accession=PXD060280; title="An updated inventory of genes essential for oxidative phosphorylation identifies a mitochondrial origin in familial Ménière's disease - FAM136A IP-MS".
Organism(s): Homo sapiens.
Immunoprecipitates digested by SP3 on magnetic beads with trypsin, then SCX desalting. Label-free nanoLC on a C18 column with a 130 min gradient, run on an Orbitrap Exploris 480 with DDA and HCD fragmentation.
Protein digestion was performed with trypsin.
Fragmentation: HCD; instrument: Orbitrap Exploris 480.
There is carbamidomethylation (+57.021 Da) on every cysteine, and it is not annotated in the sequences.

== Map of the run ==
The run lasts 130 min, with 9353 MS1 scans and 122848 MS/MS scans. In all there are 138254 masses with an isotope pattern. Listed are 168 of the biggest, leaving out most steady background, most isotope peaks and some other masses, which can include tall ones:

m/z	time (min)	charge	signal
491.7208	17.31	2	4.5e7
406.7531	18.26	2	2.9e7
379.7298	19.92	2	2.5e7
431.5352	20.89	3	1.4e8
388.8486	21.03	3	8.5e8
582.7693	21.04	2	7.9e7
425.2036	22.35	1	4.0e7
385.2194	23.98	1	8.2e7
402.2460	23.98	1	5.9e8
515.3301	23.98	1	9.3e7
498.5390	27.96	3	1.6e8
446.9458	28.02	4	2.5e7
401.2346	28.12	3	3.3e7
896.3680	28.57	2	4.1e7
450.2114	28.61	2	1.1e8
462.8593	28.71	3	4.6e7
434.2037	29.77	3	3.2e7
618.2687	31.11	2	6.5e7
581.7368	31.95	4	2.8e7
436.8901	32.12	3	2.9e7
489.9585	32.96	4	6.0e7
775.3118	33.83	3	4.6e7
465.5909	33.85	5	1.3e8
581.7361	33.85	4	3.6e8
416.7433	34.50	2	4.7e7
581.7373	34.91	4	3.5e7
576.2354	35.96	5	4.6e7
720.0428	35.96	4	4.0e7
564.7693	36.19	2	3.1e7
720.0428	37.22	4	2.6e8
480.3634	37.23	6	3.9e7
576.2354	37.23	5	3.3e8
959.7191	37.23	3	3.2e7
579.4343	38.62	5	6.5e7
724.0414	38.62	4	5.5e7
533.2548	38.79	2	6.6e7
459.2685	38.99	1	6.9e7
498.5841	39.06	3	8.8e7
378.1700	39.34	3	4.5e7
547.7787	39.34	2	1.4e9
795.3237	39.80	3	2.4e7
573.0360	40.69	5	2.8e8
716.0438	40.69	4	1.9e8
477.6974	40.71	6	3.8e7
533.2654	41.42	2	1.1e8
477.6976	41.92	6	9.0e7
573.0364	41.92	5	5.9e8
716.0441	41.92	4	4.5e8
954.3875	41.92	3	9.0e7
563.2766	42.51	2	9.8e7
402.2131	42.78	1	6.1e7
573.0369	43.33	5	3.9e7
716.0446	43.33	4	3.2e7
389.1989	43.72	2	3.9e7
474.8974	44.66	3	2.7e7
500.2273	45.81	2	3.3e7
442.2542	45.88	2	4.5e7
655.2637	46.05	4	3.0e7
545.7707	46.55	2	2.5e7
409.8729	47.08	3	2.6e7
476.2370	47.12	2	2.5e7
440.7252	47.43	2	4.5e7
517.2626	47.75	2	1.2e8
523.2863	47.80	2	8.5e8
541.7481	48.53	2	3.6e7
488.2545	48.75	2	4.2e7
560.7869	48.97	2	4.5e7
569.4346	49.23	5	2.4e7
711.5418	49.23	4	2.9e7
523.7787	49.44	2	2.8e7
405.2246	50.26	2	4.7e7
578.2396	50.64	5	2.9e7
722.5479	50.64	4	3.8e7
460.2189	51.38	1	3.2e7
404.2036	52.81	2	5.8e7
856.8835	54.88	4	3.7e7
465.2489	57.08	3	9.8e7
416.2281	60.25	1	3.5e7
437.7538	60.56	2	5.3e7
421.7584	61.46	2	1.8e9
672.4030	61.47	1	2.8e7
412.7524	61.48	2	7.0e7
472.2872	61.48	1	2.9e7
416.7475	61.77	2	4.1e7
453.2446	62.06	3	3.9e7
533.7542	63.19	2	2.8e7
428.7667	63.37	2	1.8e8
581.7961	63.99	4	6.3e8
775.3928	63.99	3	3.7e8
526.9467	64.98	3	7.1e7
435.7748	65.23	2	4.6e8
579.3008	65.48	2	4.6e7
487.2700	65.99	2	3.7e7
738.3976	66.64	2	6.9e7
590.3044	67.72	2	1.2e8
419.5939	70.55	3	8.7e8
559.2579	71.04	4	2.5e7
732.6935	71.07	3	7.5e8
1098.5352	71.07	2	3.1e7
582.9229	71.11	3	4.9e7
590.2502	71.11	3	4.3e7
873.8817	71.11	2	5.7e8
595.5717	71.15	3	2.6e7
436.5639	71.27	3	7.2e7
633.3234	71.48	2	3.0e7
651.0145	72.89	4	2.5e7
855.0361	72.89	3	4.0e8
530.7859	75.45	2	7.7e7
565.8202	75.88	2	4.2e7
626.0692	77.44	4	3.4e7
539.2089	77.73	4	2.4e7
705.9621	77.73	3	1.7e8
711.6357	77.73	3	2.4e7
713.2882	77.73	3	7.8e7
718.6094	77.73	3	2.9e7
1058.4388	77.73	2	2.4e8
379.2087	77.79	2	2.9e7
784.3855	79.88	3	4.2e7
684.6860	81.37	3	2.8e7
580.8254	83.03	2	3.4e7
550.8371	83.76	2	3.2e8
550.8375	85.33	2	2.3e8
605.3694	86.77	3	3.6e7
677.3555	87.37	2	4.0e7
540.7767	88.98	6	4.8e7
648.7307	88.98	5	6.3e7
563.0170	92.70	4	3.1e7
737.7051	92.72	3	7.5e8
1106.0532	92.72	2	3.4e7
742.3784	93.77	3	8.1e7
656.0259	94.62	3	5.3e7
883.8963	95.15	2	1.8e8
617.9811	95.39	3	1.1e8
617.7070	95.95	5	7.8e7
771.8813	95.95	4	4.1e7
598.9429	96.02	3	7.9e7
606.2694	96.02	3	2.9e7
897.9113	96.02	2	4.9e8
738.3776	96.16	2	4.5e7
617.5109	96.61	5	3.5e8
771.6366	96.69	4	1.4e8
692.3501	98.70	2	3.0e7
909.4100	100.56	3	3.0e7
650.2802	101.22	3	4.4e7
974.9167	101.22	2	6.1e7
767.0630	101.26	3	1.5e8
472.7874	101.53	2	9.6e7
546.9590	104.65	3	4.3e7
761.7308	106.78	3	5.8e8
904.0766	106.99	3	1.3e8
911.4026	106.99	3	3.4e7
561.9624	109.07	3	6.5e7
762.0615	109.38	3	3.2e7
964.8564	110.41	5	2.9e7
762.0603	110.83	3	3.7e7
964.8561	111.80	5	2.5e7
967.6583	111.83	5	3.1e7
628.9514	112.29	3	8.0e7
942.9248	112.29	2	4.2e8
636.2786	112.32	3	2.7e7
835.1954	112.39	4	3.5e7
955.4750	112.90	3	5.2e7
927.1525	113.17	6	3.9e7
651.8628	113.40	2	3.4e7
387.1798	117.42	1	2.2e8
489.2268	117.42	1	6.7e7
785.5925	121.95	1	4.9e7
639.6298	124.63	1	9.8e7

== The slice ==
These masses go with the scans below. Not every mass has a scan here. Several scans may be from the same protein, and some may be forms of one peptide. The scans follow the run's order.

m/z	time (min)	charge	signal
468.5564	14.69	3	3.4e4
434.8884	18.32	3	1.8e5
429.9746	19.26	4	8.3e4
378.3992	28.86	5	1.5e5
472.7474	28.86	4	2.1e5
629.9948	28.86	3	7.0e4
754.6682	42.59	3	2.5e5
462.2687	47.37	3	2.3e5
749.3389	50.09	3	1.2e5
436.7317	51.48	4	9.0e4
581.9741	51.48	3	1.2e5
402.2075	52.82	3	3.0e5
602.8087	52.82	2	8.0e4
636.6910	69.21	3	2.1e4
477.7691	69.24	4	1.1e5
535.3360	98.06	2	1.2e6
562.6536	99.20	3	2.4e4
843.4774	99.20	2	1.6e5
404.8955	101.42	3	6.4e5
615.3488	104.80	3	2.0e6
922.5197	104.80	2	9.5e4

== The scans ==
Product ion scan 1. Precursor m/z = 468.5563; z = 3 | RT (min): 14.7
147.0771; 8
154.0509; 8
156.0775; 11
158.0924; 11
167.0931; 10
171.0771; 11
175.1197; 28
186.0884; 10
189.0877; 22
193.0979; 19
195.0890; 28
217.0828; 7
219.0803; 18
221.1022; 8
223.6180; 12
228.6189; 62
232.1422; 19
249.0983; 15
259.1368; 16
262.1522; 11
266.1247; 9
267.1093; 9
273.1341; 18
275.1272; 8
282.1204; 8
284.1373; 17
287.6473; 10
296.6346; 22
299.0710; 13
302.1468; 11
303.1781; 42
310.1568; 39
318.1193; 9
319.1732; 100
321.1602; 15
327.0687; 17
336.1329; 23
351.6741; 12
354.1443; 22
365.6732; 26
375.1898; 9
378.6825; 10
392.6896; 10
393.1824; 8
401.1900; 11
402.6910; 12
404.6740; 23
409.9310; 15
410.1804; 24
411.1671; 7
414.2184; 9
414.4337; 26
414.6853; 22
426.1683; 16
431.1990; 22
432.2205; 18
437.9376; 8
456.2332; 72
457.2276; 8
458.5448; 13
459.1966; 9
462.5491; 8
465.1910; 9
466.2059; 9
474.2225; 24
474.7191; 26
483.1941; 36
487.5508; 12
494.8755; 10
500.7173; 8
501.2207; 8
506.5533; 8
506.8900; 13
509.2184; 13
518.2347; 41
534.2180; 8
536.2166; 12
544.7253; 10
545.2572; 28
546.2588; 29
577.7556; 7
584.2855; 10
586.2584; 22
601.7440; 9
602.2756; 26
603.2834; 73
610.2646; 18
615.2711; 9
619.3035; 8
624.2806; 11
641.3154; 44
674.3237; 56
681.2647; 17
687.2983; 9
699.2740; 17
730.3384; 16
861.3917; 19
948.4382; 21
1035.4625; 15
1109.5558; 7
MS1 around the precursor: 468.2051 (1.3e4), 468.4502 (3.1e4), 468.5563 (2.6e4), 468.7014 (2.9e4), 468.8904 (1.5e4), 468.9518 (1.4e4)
Peak annotations: 158.0924 -> y1-NH3 | 175.1197 -> y1 | 232.1422 -> y2 | 266.1247 -> b3 | 273.1341 -> b6++ | 302.1468 -> y6++ | 303.1781 -> y3 | 365.6732 -> b8++ | 392.6896 -> y8-H2O++ | 393.1824 -> y8-NH3++ | 401.1900 -> b9++ | 432.2205 -> y4 | 462.5491 -> prec-H2O+++ | 474.2225 -> b5 | 545.2572 -> b6 | 546.2588 -> y5 | 577.7556 -> b13-H2O++ | 586.2584 -> y6-NH3 | 602.2756 -> b7 | 603.2834 -> y6 | 615.2711 -> b14++ | 674.3237 -> y7 | 730.3384 -> b8
Top candidate: GAHHAAGQAGNEAGR - confident, 99%

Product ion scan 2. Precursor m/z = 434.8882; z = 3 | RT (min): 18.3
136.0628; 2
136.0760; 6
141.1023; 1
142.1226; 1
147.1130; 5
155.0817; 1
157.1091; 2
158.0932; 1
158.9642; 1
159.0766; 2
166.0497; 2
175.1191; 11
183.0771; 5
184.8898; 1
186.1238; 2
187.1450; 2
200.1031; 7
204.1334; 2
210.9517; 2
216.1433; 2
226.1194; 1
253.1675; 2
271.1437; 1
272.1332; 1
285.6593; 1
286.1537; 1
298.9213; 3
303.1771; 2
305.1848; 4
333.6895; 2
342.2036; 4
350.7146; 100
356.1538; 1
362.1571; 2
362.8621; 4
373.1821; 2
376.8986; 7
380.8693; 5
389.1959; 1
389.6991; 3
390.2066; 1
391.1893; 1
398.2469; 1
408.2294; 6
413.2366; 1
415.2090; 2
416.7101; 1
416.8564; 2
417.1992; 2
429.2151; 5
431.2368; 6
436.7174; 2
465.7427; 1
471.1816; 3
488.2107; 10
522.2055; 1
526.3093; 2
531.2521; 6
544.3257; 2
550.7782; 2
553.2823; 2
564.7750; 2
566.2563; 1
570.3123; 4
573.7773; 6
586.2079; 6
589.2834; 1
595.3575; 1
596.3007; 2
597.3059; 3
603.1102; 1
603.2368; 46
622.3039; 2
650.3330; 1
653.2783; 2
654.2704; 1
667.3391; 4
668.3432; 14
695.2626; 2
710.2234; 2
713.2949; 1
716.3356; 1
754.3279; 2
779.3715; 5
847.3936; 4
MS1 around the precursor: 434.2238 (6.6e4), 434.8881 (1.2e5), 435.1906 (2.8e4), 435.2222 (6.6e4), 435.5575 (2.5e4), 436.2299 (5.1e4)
Peak annotations: 157.1091 -> y1-H2O | 158.0932 -> y1-NH3 | 175.1191 -> y1 | 216.1433 -> a2 | 285.6593 -> y4-NH3++ | 286.1537 -> y2-NH3 | 303.1771 -> y2 | 342.2036 -> y5-NH3++ | 350.7146 -> y5++ | 356.1538 -> b3-NH3 | 373.1821 -> b3 | 408.2294 -> y6++ | 429.2151 -> prec-NH3+++ | 431.2368 -> y3 | 436.7174 -> b7++ | 465.7427 -> y7++ | 471.1816 -> b4-NH3 | 488.2107 -> b4 | 526.3093 -> int LRQQ | 564.7750 -> b9++ | 570.3123 -> y4-NH3 | 573.7773 -> y9++ | 586.2079 -> b5-NH3 | 603.2368 -> b5
Top candidate: RSEDDLRQQR - confident, 99%

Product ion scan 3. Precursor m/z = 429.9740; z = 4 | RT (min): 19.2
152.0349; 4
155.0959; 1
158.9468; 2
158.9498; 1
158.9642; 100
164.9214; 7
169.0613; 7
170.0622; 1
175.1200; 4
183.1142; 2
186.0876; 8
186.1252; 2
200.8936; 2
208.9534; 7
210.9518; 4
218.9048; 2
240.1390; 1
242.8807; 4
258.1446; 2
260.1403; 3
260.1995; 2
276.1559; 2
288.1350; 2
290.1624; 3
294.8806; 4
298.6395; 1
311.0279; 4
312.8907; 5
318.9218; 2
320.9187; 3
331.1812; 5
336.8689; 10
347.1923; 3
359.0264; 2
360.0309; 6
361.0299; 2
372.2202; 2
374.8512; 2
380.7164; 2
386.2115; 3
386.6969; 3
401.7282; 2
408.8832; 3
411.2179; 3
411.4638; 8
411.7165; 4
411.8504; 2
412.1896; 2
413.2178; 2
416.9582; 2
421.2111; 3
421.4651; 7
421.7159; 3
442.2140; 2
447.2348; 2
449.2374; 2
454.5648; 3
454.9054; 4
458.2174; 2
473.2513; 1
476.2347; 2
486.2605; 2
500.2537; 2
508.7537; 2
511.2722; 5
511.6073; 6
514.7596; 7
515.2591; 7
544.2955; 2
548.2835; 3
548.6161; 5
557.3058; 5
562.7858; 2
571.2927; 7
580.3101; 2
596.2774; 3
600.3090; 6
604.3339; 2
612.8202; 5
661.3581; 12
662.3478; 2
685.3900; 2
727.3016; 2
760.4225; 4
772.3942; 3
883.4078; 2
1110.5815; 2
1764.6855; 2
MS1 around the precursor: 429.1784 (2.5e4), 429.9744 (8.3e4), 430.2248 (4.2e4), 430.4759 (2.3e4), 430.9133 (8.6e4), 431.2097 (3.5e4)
Peak annotations: 169.0613 -> b2-NH3 | 186.0876 -> b2 | 258.1446 -> y2-H2O | 276.1559 -> y2 | 331.1812 -> y6++ | 347.1923 -> y3 | 380.7164 -> y7++ | 386.6969 -> b8++ | 408.8832 -> y12+++ | 454.5648 -> y13+++ | 458.2174 -> y4-H2O | 473.2513 -> y9++ | 476.2347 -> y4 | 500.2537 -> y10-NH3++ | 511.2722 -> y15+++ | 511.6073 -> y15+++ isotope | 544.2955 -> y11++ | 548.2835 -> b12-H2O++ | 604.3339 -> y5 | 612.8202 -> y12++ | 661.3581 -> y6 | 760.4225 -> y7 | 772.3942 -> b8
Top candidate: GQGIHHAAGQVGKEAEK - confident, 99%

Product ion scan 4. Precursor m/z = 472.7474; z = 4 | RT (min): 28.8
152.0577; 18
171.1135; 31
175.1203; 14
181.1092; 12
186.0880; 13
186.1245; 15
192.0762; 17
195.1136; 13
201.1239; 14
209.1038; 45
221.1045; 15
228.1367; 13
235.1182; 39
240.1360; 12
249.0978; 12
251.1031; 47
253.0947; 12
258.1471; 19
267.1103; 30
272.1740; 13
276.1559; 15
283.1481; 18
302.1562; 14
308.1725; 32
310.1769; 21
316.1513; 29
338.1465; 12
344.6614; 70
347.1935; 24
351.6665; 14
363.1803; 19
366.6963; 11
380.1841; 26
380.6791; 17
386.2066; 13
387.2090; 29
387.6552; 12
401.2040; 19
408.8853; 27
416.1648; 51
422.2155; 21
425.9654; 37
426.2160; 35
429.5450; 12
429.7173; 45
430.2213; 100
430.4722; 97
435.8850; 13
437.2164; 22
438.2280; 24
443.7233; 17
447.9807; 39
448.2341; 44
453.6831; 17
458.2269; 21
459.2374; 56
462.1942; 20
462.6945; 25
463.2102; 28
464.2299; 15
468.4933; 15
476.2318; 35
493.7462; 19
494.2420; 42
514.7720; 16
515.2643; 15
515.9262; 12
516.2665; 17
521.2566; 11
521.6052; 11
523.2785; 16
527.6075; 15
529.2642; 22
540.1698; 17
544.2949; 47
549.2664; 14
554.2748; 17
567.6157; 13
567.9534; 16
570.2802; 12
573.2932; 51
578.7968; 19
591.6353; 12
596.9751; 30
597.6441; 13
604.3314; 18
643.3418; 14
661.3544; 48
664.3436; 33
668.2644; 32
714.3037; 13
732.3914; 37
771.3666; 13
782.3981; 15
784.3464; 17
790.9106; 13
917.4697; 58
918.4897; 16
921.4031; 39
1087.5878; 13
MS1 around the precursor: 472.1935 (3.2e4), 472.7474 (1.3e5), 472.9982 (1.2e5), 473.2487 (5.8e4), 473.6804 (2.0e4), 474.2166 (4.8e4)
Peak annotations: 171.1135 -> b2 | 228.1367 -> int GIG | 258.1471 -> y2-H2O | 276.1559 -> y2 | 308.1725 -> b3 | 338.1465 -> int AHE | 347.1935 -> y3 | 366.6963 -> y7++ | 386.2066 -> b11+++ | 401.2040 -> b7++ | 408.8853 -> y12+++ | 422.2155 -> y8-NH3++ | 429.7173 -> b8++ | 430.2213 -> y16++++ | 430.4722 -> y16++++ isotope | 437.2164 -> b4 | 447.9807 -> y17++++ | 448.2341 -> y17++++ isotope | 458.2269 -> y4-H2O | 459.2374 -> y9++ | 468.4933 -> prec-NH3++++ | 476.2318 -> y4 | 514.7720 -> b10++ | 527.6075 -> y15+++ | 544.2949 -> y11++ | 570.2802 -> b11-NH3++ | 573.2932 -> y16+++ | 578.7968 -> b11++ | 596.9751 -> y17+++ | 604.3314 -> y5 | 643.3418 -> y6-H2O | 661.3544 -> y6 | 664.3436 -> b6 | 732.3914 -> y7 | 782.3981 -> y15-NH3++ | 790.9106 -> y15++ | 917.4697 -> y9 | 1087.5878 -> y11
Top candidate: VAHEINHGIGQAGKEAEK - confident, 99%

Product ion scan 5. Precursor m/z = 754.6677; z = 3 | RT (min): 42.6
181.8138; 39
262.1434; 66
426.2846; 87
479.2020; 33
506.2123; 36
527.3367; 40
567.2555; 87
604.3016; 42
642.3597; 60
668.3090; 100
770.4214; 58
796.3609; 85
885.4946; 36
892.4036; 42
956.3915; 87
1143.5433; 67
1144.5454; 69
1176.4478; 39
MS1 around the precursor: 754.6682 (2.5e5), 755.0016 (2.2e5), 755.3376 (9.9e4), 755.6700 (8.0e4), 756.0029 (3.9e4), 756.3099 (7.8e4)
Peak annotations: 426.2846 -> b4 | 527.3367 -> b5 | 567.2555 -> y5 | 642.3597 -> b6 | 668.3090 -> y6 | 770.4214 -> b7 | 796.3609 -> y7 | 892.4036 -> y8-CH4SO | 956.3915 -> y8 | 1143.5433 -> b11 | 1144.5454 -> b11 isotope
Top candidate: RGVITDQNSDGYCQTGTM(+15.99)SR - fairly confident, 90%

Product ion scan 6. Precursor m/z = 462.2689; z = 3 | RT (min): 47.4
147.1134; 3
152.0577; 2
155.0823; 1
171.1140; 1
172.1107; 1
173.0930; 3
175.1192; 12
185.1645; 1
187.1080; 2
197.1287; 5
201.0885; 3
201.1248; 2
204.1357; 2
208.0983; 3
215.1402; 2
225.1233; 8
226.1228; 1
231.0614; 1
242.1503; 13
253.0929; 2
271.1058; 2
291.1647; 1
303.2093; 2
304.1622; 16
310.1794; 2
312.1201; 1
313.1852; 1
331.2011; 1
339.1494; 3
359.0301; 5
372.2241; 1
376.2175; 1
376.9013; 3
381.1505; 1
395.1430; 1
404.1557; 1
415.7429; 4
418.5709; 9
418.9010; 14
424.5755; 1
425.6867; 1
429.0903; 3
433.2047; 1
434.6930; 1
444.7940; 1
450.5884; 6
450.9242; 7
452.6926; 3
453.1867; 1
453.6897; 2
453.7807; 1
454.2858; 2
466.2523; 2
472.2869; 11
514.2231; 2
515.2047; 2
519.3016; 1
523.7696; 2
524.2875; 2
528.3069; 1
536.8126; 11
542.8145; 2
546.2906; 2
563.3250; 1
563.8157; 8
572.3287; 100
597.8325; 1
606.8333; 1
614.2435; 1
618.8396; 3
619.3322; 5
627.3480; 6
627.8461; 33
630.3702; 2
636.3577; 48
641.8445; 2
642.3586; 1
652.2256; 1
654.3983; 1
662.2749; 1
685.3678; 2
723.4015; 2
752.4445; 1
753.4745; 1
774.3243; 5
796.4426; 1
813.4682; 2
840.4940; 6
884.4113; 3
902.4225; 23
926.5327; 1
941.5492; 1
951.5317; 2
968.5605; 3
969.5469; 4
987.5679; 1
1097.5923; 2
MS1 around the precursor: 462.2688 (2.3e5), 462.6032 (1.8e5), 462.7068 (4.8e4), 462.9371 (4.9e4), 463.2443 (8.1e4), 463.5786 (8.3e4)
Peak annotations: 173.0930 -> int AE-CO | 175.1192 -> y1 | 201.0885 -> int AE | 208.0983 -> y3-H2O++ | 225.1233 -> b2-NH3 | 242.1503 -> b2 | 304.1622 -> y2 | 313.1852 -> b3 | 415.7429 -> y6++ | 424.5755 -> y10+++ | 433.2047 -> y3 | 472.2869 -> y7++ | 536.8126 -> y8++ | 546.2906 -> y4 | 563.3250 -> y9-H2O++ | 563.8157 -> y9-NH3++ | 572.3287 -> y9++ | 627.3480 -> y10-H2O++ | 627.8461 -> y10-NH3++ | 636.3577 -> y10++ | 685.3678 -> y5-NH3
Top candidate: LQAEIKRIEER - confident, 99%

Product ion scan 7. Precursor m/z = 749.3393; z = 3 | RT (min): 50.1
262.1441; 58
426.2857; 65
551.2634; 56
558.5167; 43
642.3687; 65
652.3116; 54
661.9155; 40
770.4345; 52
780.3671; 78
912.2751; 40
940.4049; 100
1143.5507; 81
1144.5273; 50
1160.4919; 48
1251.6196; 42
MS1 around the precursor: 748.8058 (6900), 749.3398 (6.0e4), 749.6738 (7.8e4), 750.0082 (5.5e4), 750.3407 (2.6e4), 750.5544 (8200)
Relative to scan 5, this peptide measures about 15.99 Da lighter. Shared peaks include scan 5's b4, b6, b7 and b11. Moved by the same mass: that scan's y5 to 551.2634, y6 to 652.3116, y7 to 780.3671, y8 to 940.4049.
Peak annotations: 426.2857 -> b4 | 551.2634 -> y5 | 642.3687 -> b6 | 652.3116 -> y6 | 770.4345 -> b7 | 780.3671 -> y7 | 940.4049 -> y8 | 1143.5507 -> b11 | 1160.4919 -> y10
Top candidate: RGVITDQNSDGYCQTGTMSR - fairly confident, 90%

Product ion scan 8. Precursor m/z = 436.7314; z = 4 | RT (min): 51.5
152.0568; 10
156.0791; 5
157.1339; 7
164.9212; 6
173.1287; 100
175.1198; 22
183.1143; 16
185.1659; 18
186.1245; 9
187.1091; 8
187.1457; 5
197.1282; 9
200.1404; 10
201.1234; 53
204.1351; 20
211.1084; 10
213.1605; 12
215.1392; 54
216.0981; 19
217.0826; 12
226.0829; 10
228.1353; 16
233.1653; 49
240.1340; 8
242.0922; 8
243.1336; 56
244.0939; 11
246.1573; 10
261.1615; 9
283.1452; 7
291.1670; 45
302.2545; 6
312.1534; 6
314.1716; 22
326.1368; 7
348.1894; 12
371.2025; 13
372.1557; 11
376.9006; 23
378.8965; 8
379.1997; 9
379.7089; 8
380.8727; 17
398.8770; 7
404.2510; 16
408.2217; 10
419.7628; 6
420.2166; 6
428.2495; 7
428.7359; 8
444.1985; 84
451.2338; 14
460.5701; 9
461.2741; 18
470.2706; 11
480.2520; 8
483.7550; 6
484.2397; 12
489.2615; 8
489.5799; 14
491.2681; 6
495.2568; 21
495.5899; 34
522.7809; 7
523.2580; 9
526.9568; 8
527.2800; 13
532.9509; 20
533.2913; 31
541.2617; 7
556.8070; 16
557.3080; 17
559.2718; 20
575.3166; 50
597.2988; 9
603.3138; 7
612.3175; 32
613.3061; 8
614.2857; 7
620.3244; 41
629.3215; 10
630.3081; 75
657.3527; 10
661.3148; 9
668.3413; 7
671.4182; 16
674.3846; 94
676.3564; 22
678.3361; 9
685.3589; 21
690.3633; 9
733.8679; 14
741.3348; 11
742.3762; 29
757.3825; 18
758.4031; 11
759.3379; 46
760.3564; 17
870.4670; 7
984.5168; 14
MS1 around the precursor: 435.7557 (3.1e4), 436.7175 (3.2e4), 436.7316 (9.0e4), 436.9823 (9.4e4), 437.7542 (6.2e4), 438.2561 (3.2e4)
Peak annotations: 186.1245 -> y2-H2O | 187.1091 -> y2-NH3 | 204.1351 -> y2 | 233.1653 -> a2 | 261.1615 -> b2 | 291.1670 -> y3 | 371.2025 -> int QKN | 379.1997 -> y7++ | 404.2510 -> y4 | 483.7550 -> y9-H2O++ | 484.2397 -> y9-NH3++ | 495.2568 -> y13+++ | 495.5899 -> y13+++ isotope | 532.9509 -> y14+++ | 533.2913 -> y5 | 556.8070 -> y10++ | 557.3080 -> y10++ isotope | 597.2988 -> b10-H2O++ | 612.3175 -> y11-NH3++ | 614.2857 -> b5-H2O | 620.3244 -> y6 | 676.3564 -> y12-H2O++ | 685.3589 -> y12++ | 733.8679 -> y13-NH3++ | 742.3762 -> y13++ | 757.3825 -> y7 | 870.4670 -> y8 | 984.5168 -> y9
Top candidate: FLNEQKNLHSEISGK - confident, 99%

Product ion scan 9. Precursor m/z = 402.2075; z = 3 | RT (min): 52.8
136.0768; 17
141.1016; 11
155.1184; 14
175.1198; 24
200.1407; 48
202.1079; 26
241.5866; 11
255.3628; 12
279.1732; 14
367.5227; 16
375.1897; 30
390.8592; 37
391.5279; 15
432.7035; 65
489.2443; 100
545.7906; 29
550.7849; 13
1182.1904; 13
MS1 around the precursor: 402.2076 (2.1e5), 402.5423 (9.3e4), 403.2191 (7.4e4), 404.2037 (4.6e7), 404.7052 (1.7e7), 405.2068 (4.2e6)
Peak annotations: 175.1198 -> y1 | 200.1407 -> a2 | 375.1897 -> y6++ | 432.7035 -> y7++ | 489.2443 -> y8++ | 545.7906 -> y9++
Top candidate: NLIDRETGMR - fairly confident, 95%

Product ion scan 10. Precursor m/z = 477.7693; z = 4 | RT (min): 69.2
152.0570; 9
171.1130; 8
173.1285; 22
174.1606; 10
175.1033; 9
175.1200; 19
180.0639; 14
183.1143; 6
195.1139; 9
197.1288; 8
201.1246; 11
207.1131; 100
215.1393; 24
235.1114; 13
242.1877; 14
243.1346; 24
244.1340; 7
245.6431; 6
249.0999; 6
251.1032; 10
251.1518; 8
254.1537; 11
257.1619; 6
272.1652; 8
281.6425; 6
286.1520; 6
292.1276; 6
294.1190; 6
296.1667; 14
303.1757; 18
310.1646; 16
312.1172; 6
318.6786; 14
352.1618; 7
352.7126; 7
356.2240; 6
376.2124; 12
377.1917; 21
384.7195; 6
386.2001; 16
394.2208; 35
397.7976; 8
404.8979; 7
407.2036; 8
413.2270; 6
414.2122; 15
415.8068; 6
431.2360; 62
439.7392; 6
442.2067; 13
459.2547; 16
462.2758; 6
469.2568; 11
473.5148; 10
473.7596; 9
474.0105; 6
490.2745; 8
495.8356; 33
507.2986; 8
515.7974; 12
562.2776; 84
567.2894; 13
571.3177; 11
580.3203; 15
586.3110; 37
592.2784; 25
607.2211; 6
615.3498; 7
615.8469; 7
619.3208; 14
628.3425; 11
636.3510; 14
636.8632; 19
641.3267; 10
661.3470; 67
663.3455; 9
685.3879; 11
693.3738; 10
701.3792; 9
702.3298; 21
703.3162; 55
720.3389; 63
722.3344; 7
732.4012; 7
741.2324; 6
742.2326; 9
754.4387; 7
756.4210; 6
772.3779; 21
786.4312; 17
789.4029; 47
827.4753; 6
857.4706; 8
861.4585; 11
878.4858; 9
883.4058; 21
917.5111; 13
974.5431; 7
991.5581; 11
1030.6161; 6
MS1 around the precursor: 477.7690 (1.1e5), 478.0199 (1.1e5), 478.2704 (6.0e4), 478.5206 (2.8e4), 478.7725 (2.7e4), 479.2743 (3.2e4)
Peak annotations: 175.1200 -> y1 | 215.1393 -> int LE-CO | 242.1877 -> int LK | 243.1346 -> int LE | 245.6431 -> b4-NH3++ | 251.1518 -> int HL | 254.1537 -> b4++ | 257.1619 -> b2 | 281.6425 -> y4++ | 286.1520 -> y2-NH3 | 303.1757 -> y2 | 310.1646 -> b5-NH3++ | 318.6786 -> b5++ | 376.2124 -> b3-H2O | 377.1917 -> b3-NH3 | 394.2208 -> b3 | 413.2270 -> y3-H2O | 414.2122 -> y3-NH3 | 431.2360 -> y3 | 439.7392 -> b7++ | 459.2547 -> y7++ | 473.5148 -> prec-NH3++++ | 490.2745 -> b4-NH3 | 507.2986 -> b4 | 515.7974 -> y8++ | 562.2776 -> y4 | 571.3177 -> y9-H2O++ | 580.3203 -> y9++ | 615.3498 -> b10-H2O++ | 615.8469 -> b10-NH3++ | 619.3208 -> b5-NH3 | 628.3425 -> y10-NH3++ | 636.3510 -> b5 | 636.8632 -> y10++ | 661.3470 -> y5 | 701.3792 -> y11++ | 732.4012 -> b6-NH3 | 772.3779 -> y6-NH3 | 789.4029 -> y6 | 861.4585 -> b7-NH3 | 878.4858 -> b7 | 917.5111 -> y7 | 974.5431 -> b8-NH3 | 991.5581 -> b8
Top candidate: KQHLEIELKQVMQQR - confident, 99%

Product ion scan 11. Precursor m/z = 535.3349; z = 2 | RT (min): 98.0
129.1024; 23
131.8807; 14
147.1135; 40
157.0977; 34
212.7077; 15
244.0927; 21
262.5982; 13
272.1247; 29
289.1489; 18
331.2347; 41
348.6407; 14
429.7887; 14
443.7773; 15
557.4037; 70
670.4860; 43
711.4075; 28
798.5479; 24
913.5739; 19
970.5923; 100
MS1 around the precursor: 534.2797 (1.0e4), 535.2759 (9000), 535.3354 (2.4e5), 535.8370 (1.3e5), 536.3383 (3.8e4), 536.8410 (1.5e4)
Peak annotations: 129.1024 -> a2 | 147.1135 -> y1 | 157.0977 -> b2 | 244.0927 -> int DQ | 272.1247 -> b3 | 331.2347 -> y3 | 557.4037 -> y5 | 670.4860 -> y6 | 798.5479 -> y7 | 913.5739 -> y8 | 970.5923 -> y9
Top candidate: VGDQILLAIK - confident, 99%

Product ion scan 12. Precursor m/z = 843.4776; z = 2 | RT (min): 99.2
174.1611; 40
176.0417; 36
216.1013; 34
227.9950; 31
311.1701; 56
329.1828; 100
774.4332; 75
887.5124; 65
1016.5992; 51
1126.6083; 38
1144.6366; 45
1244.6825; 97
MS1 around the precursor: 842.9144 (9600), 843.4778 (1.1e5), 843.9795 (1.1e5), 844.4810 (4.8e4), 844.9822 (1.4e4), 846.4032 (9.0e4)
Peak annotations: 311.1701 -> b3-H2O | 329.1828 -> b3 | 774.4332 -> y7 | 887.5124 -> y8 | 1126.6083 -> y10-NH3 | 1244.6825 -> y11
Top candidate: ITNLTQQLEQASIVK - fairly confident, 90%

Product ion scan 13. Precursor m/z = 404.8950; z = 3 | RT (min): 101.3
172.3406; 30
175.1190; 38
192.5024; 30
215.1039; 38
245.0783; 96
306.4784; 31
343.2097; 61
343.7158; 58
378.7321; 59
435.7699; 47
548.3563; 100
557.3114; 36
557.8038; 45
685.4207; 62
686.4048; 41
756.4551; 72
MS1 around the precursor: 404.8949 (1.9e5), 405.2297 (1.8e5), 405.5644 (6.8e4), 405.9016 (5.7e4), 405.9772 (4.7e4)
Peak annotations: 175.1190 -> y1 | 215.1039 -> b2 | 245.0783 -> int DE | 343.2097 -> y5++ | 378.7321 -> y6++ | 548.3563 -> y4 | 557.3114 -> y9++ | 685.4207 -> y5 | 756.4551 -> y6
Top candidate: VDELAHFLLR - confident, 99%

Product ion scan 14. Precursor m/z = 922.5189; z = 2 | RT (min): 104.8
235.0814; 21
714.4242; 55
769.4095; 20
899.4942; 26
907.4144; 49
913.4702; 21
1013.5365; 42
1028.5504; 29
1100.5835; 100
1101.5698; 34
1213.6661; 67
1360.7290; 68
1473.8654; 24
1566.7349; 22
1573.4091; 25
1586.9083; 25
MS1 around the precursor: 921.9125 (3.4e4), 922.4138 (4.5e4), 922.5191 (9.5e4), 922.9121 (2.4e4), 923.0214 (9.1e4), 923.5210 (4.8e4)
Peak annotations: 714.4242 -> y6 | 899.4942 -> y8 | 1013.5365 -> y9 | 1100.5835 -> y10 | 1213.6661 -> y11 | 1360.7290 -> y12 | 1586.9083 -> y14
Top candidate: KELLFLSNANPSLLER - fairly confident, 90%

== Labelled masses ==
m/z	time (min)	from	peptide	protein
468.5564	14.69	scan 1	GAHHAAGQAGNEAGR	SBSN
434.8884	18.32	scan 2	RSEDDLRQQR	DSP
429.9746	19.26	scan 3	GQGIHHAAGQVGKEAEK	SBSN
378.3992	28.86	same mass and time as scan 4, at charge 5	VAHEINHGIGQAGKEAEK	SBSN
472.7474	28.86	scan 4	VAHEINHGIGQAGKEAEK	SBSN
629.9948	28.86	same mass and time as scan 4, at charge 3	VAHEINHGIGQAGKEAEK	SBSN
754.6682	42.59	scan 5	RGVITDQNSDGYCQTGTM(+15.99)SR	DSP
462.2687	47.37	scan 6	LQAEIKRIEER	DSP
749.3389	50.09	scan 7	RGVITDQNSDGYCQTGTMSR	DSP
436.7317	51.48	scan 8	FLNEQKNLHSEISGK	DSP
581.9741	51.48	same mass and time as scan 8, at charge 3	FLNEQKNLHSEISGK	DSP
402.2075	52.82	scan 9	NLIDRETGMR	DSP
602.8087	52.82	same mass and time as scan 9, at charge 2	NLIDRETGMR	DSP
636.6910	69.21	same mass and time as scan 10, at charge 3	KQHLEIELKQVMQQR	DSP
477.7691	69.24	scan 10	KQHLEIELKQVMQQR	DSP
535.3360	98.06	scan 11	VGDQILLAIK	MRPL14
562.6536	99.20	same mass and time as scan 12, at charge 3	ITNLTQQLEQASIVK	DSP
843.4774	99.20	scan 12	ITNLTQQLEQASIVK	DSP
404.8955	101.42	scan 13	VDELAHFLLR	MAGEA4
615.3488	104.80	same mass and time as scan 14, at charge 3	KELLFLSNANPSLLER	DAP3
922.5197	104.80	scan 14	KELLFLSNANPSLLER	DAP3

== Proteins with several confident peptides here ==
- Scans 1, 3 and 4: 3 peptides of Suprabasin (SBSN, Q6UWP8). These scans cover residues 97-114, 225-241 and 245-259 of its 590 residues.
- Scans 2, 5, 6, 7, 8, 9, 10 and 12: 7 peptides of Desmoplakin (DSP, P15924). These scans cover residues 45-64, 926-940, 1288-1302, 1612-1626, 1628-1637, 1902-1912 and 2114-2123 of its 2871 residues.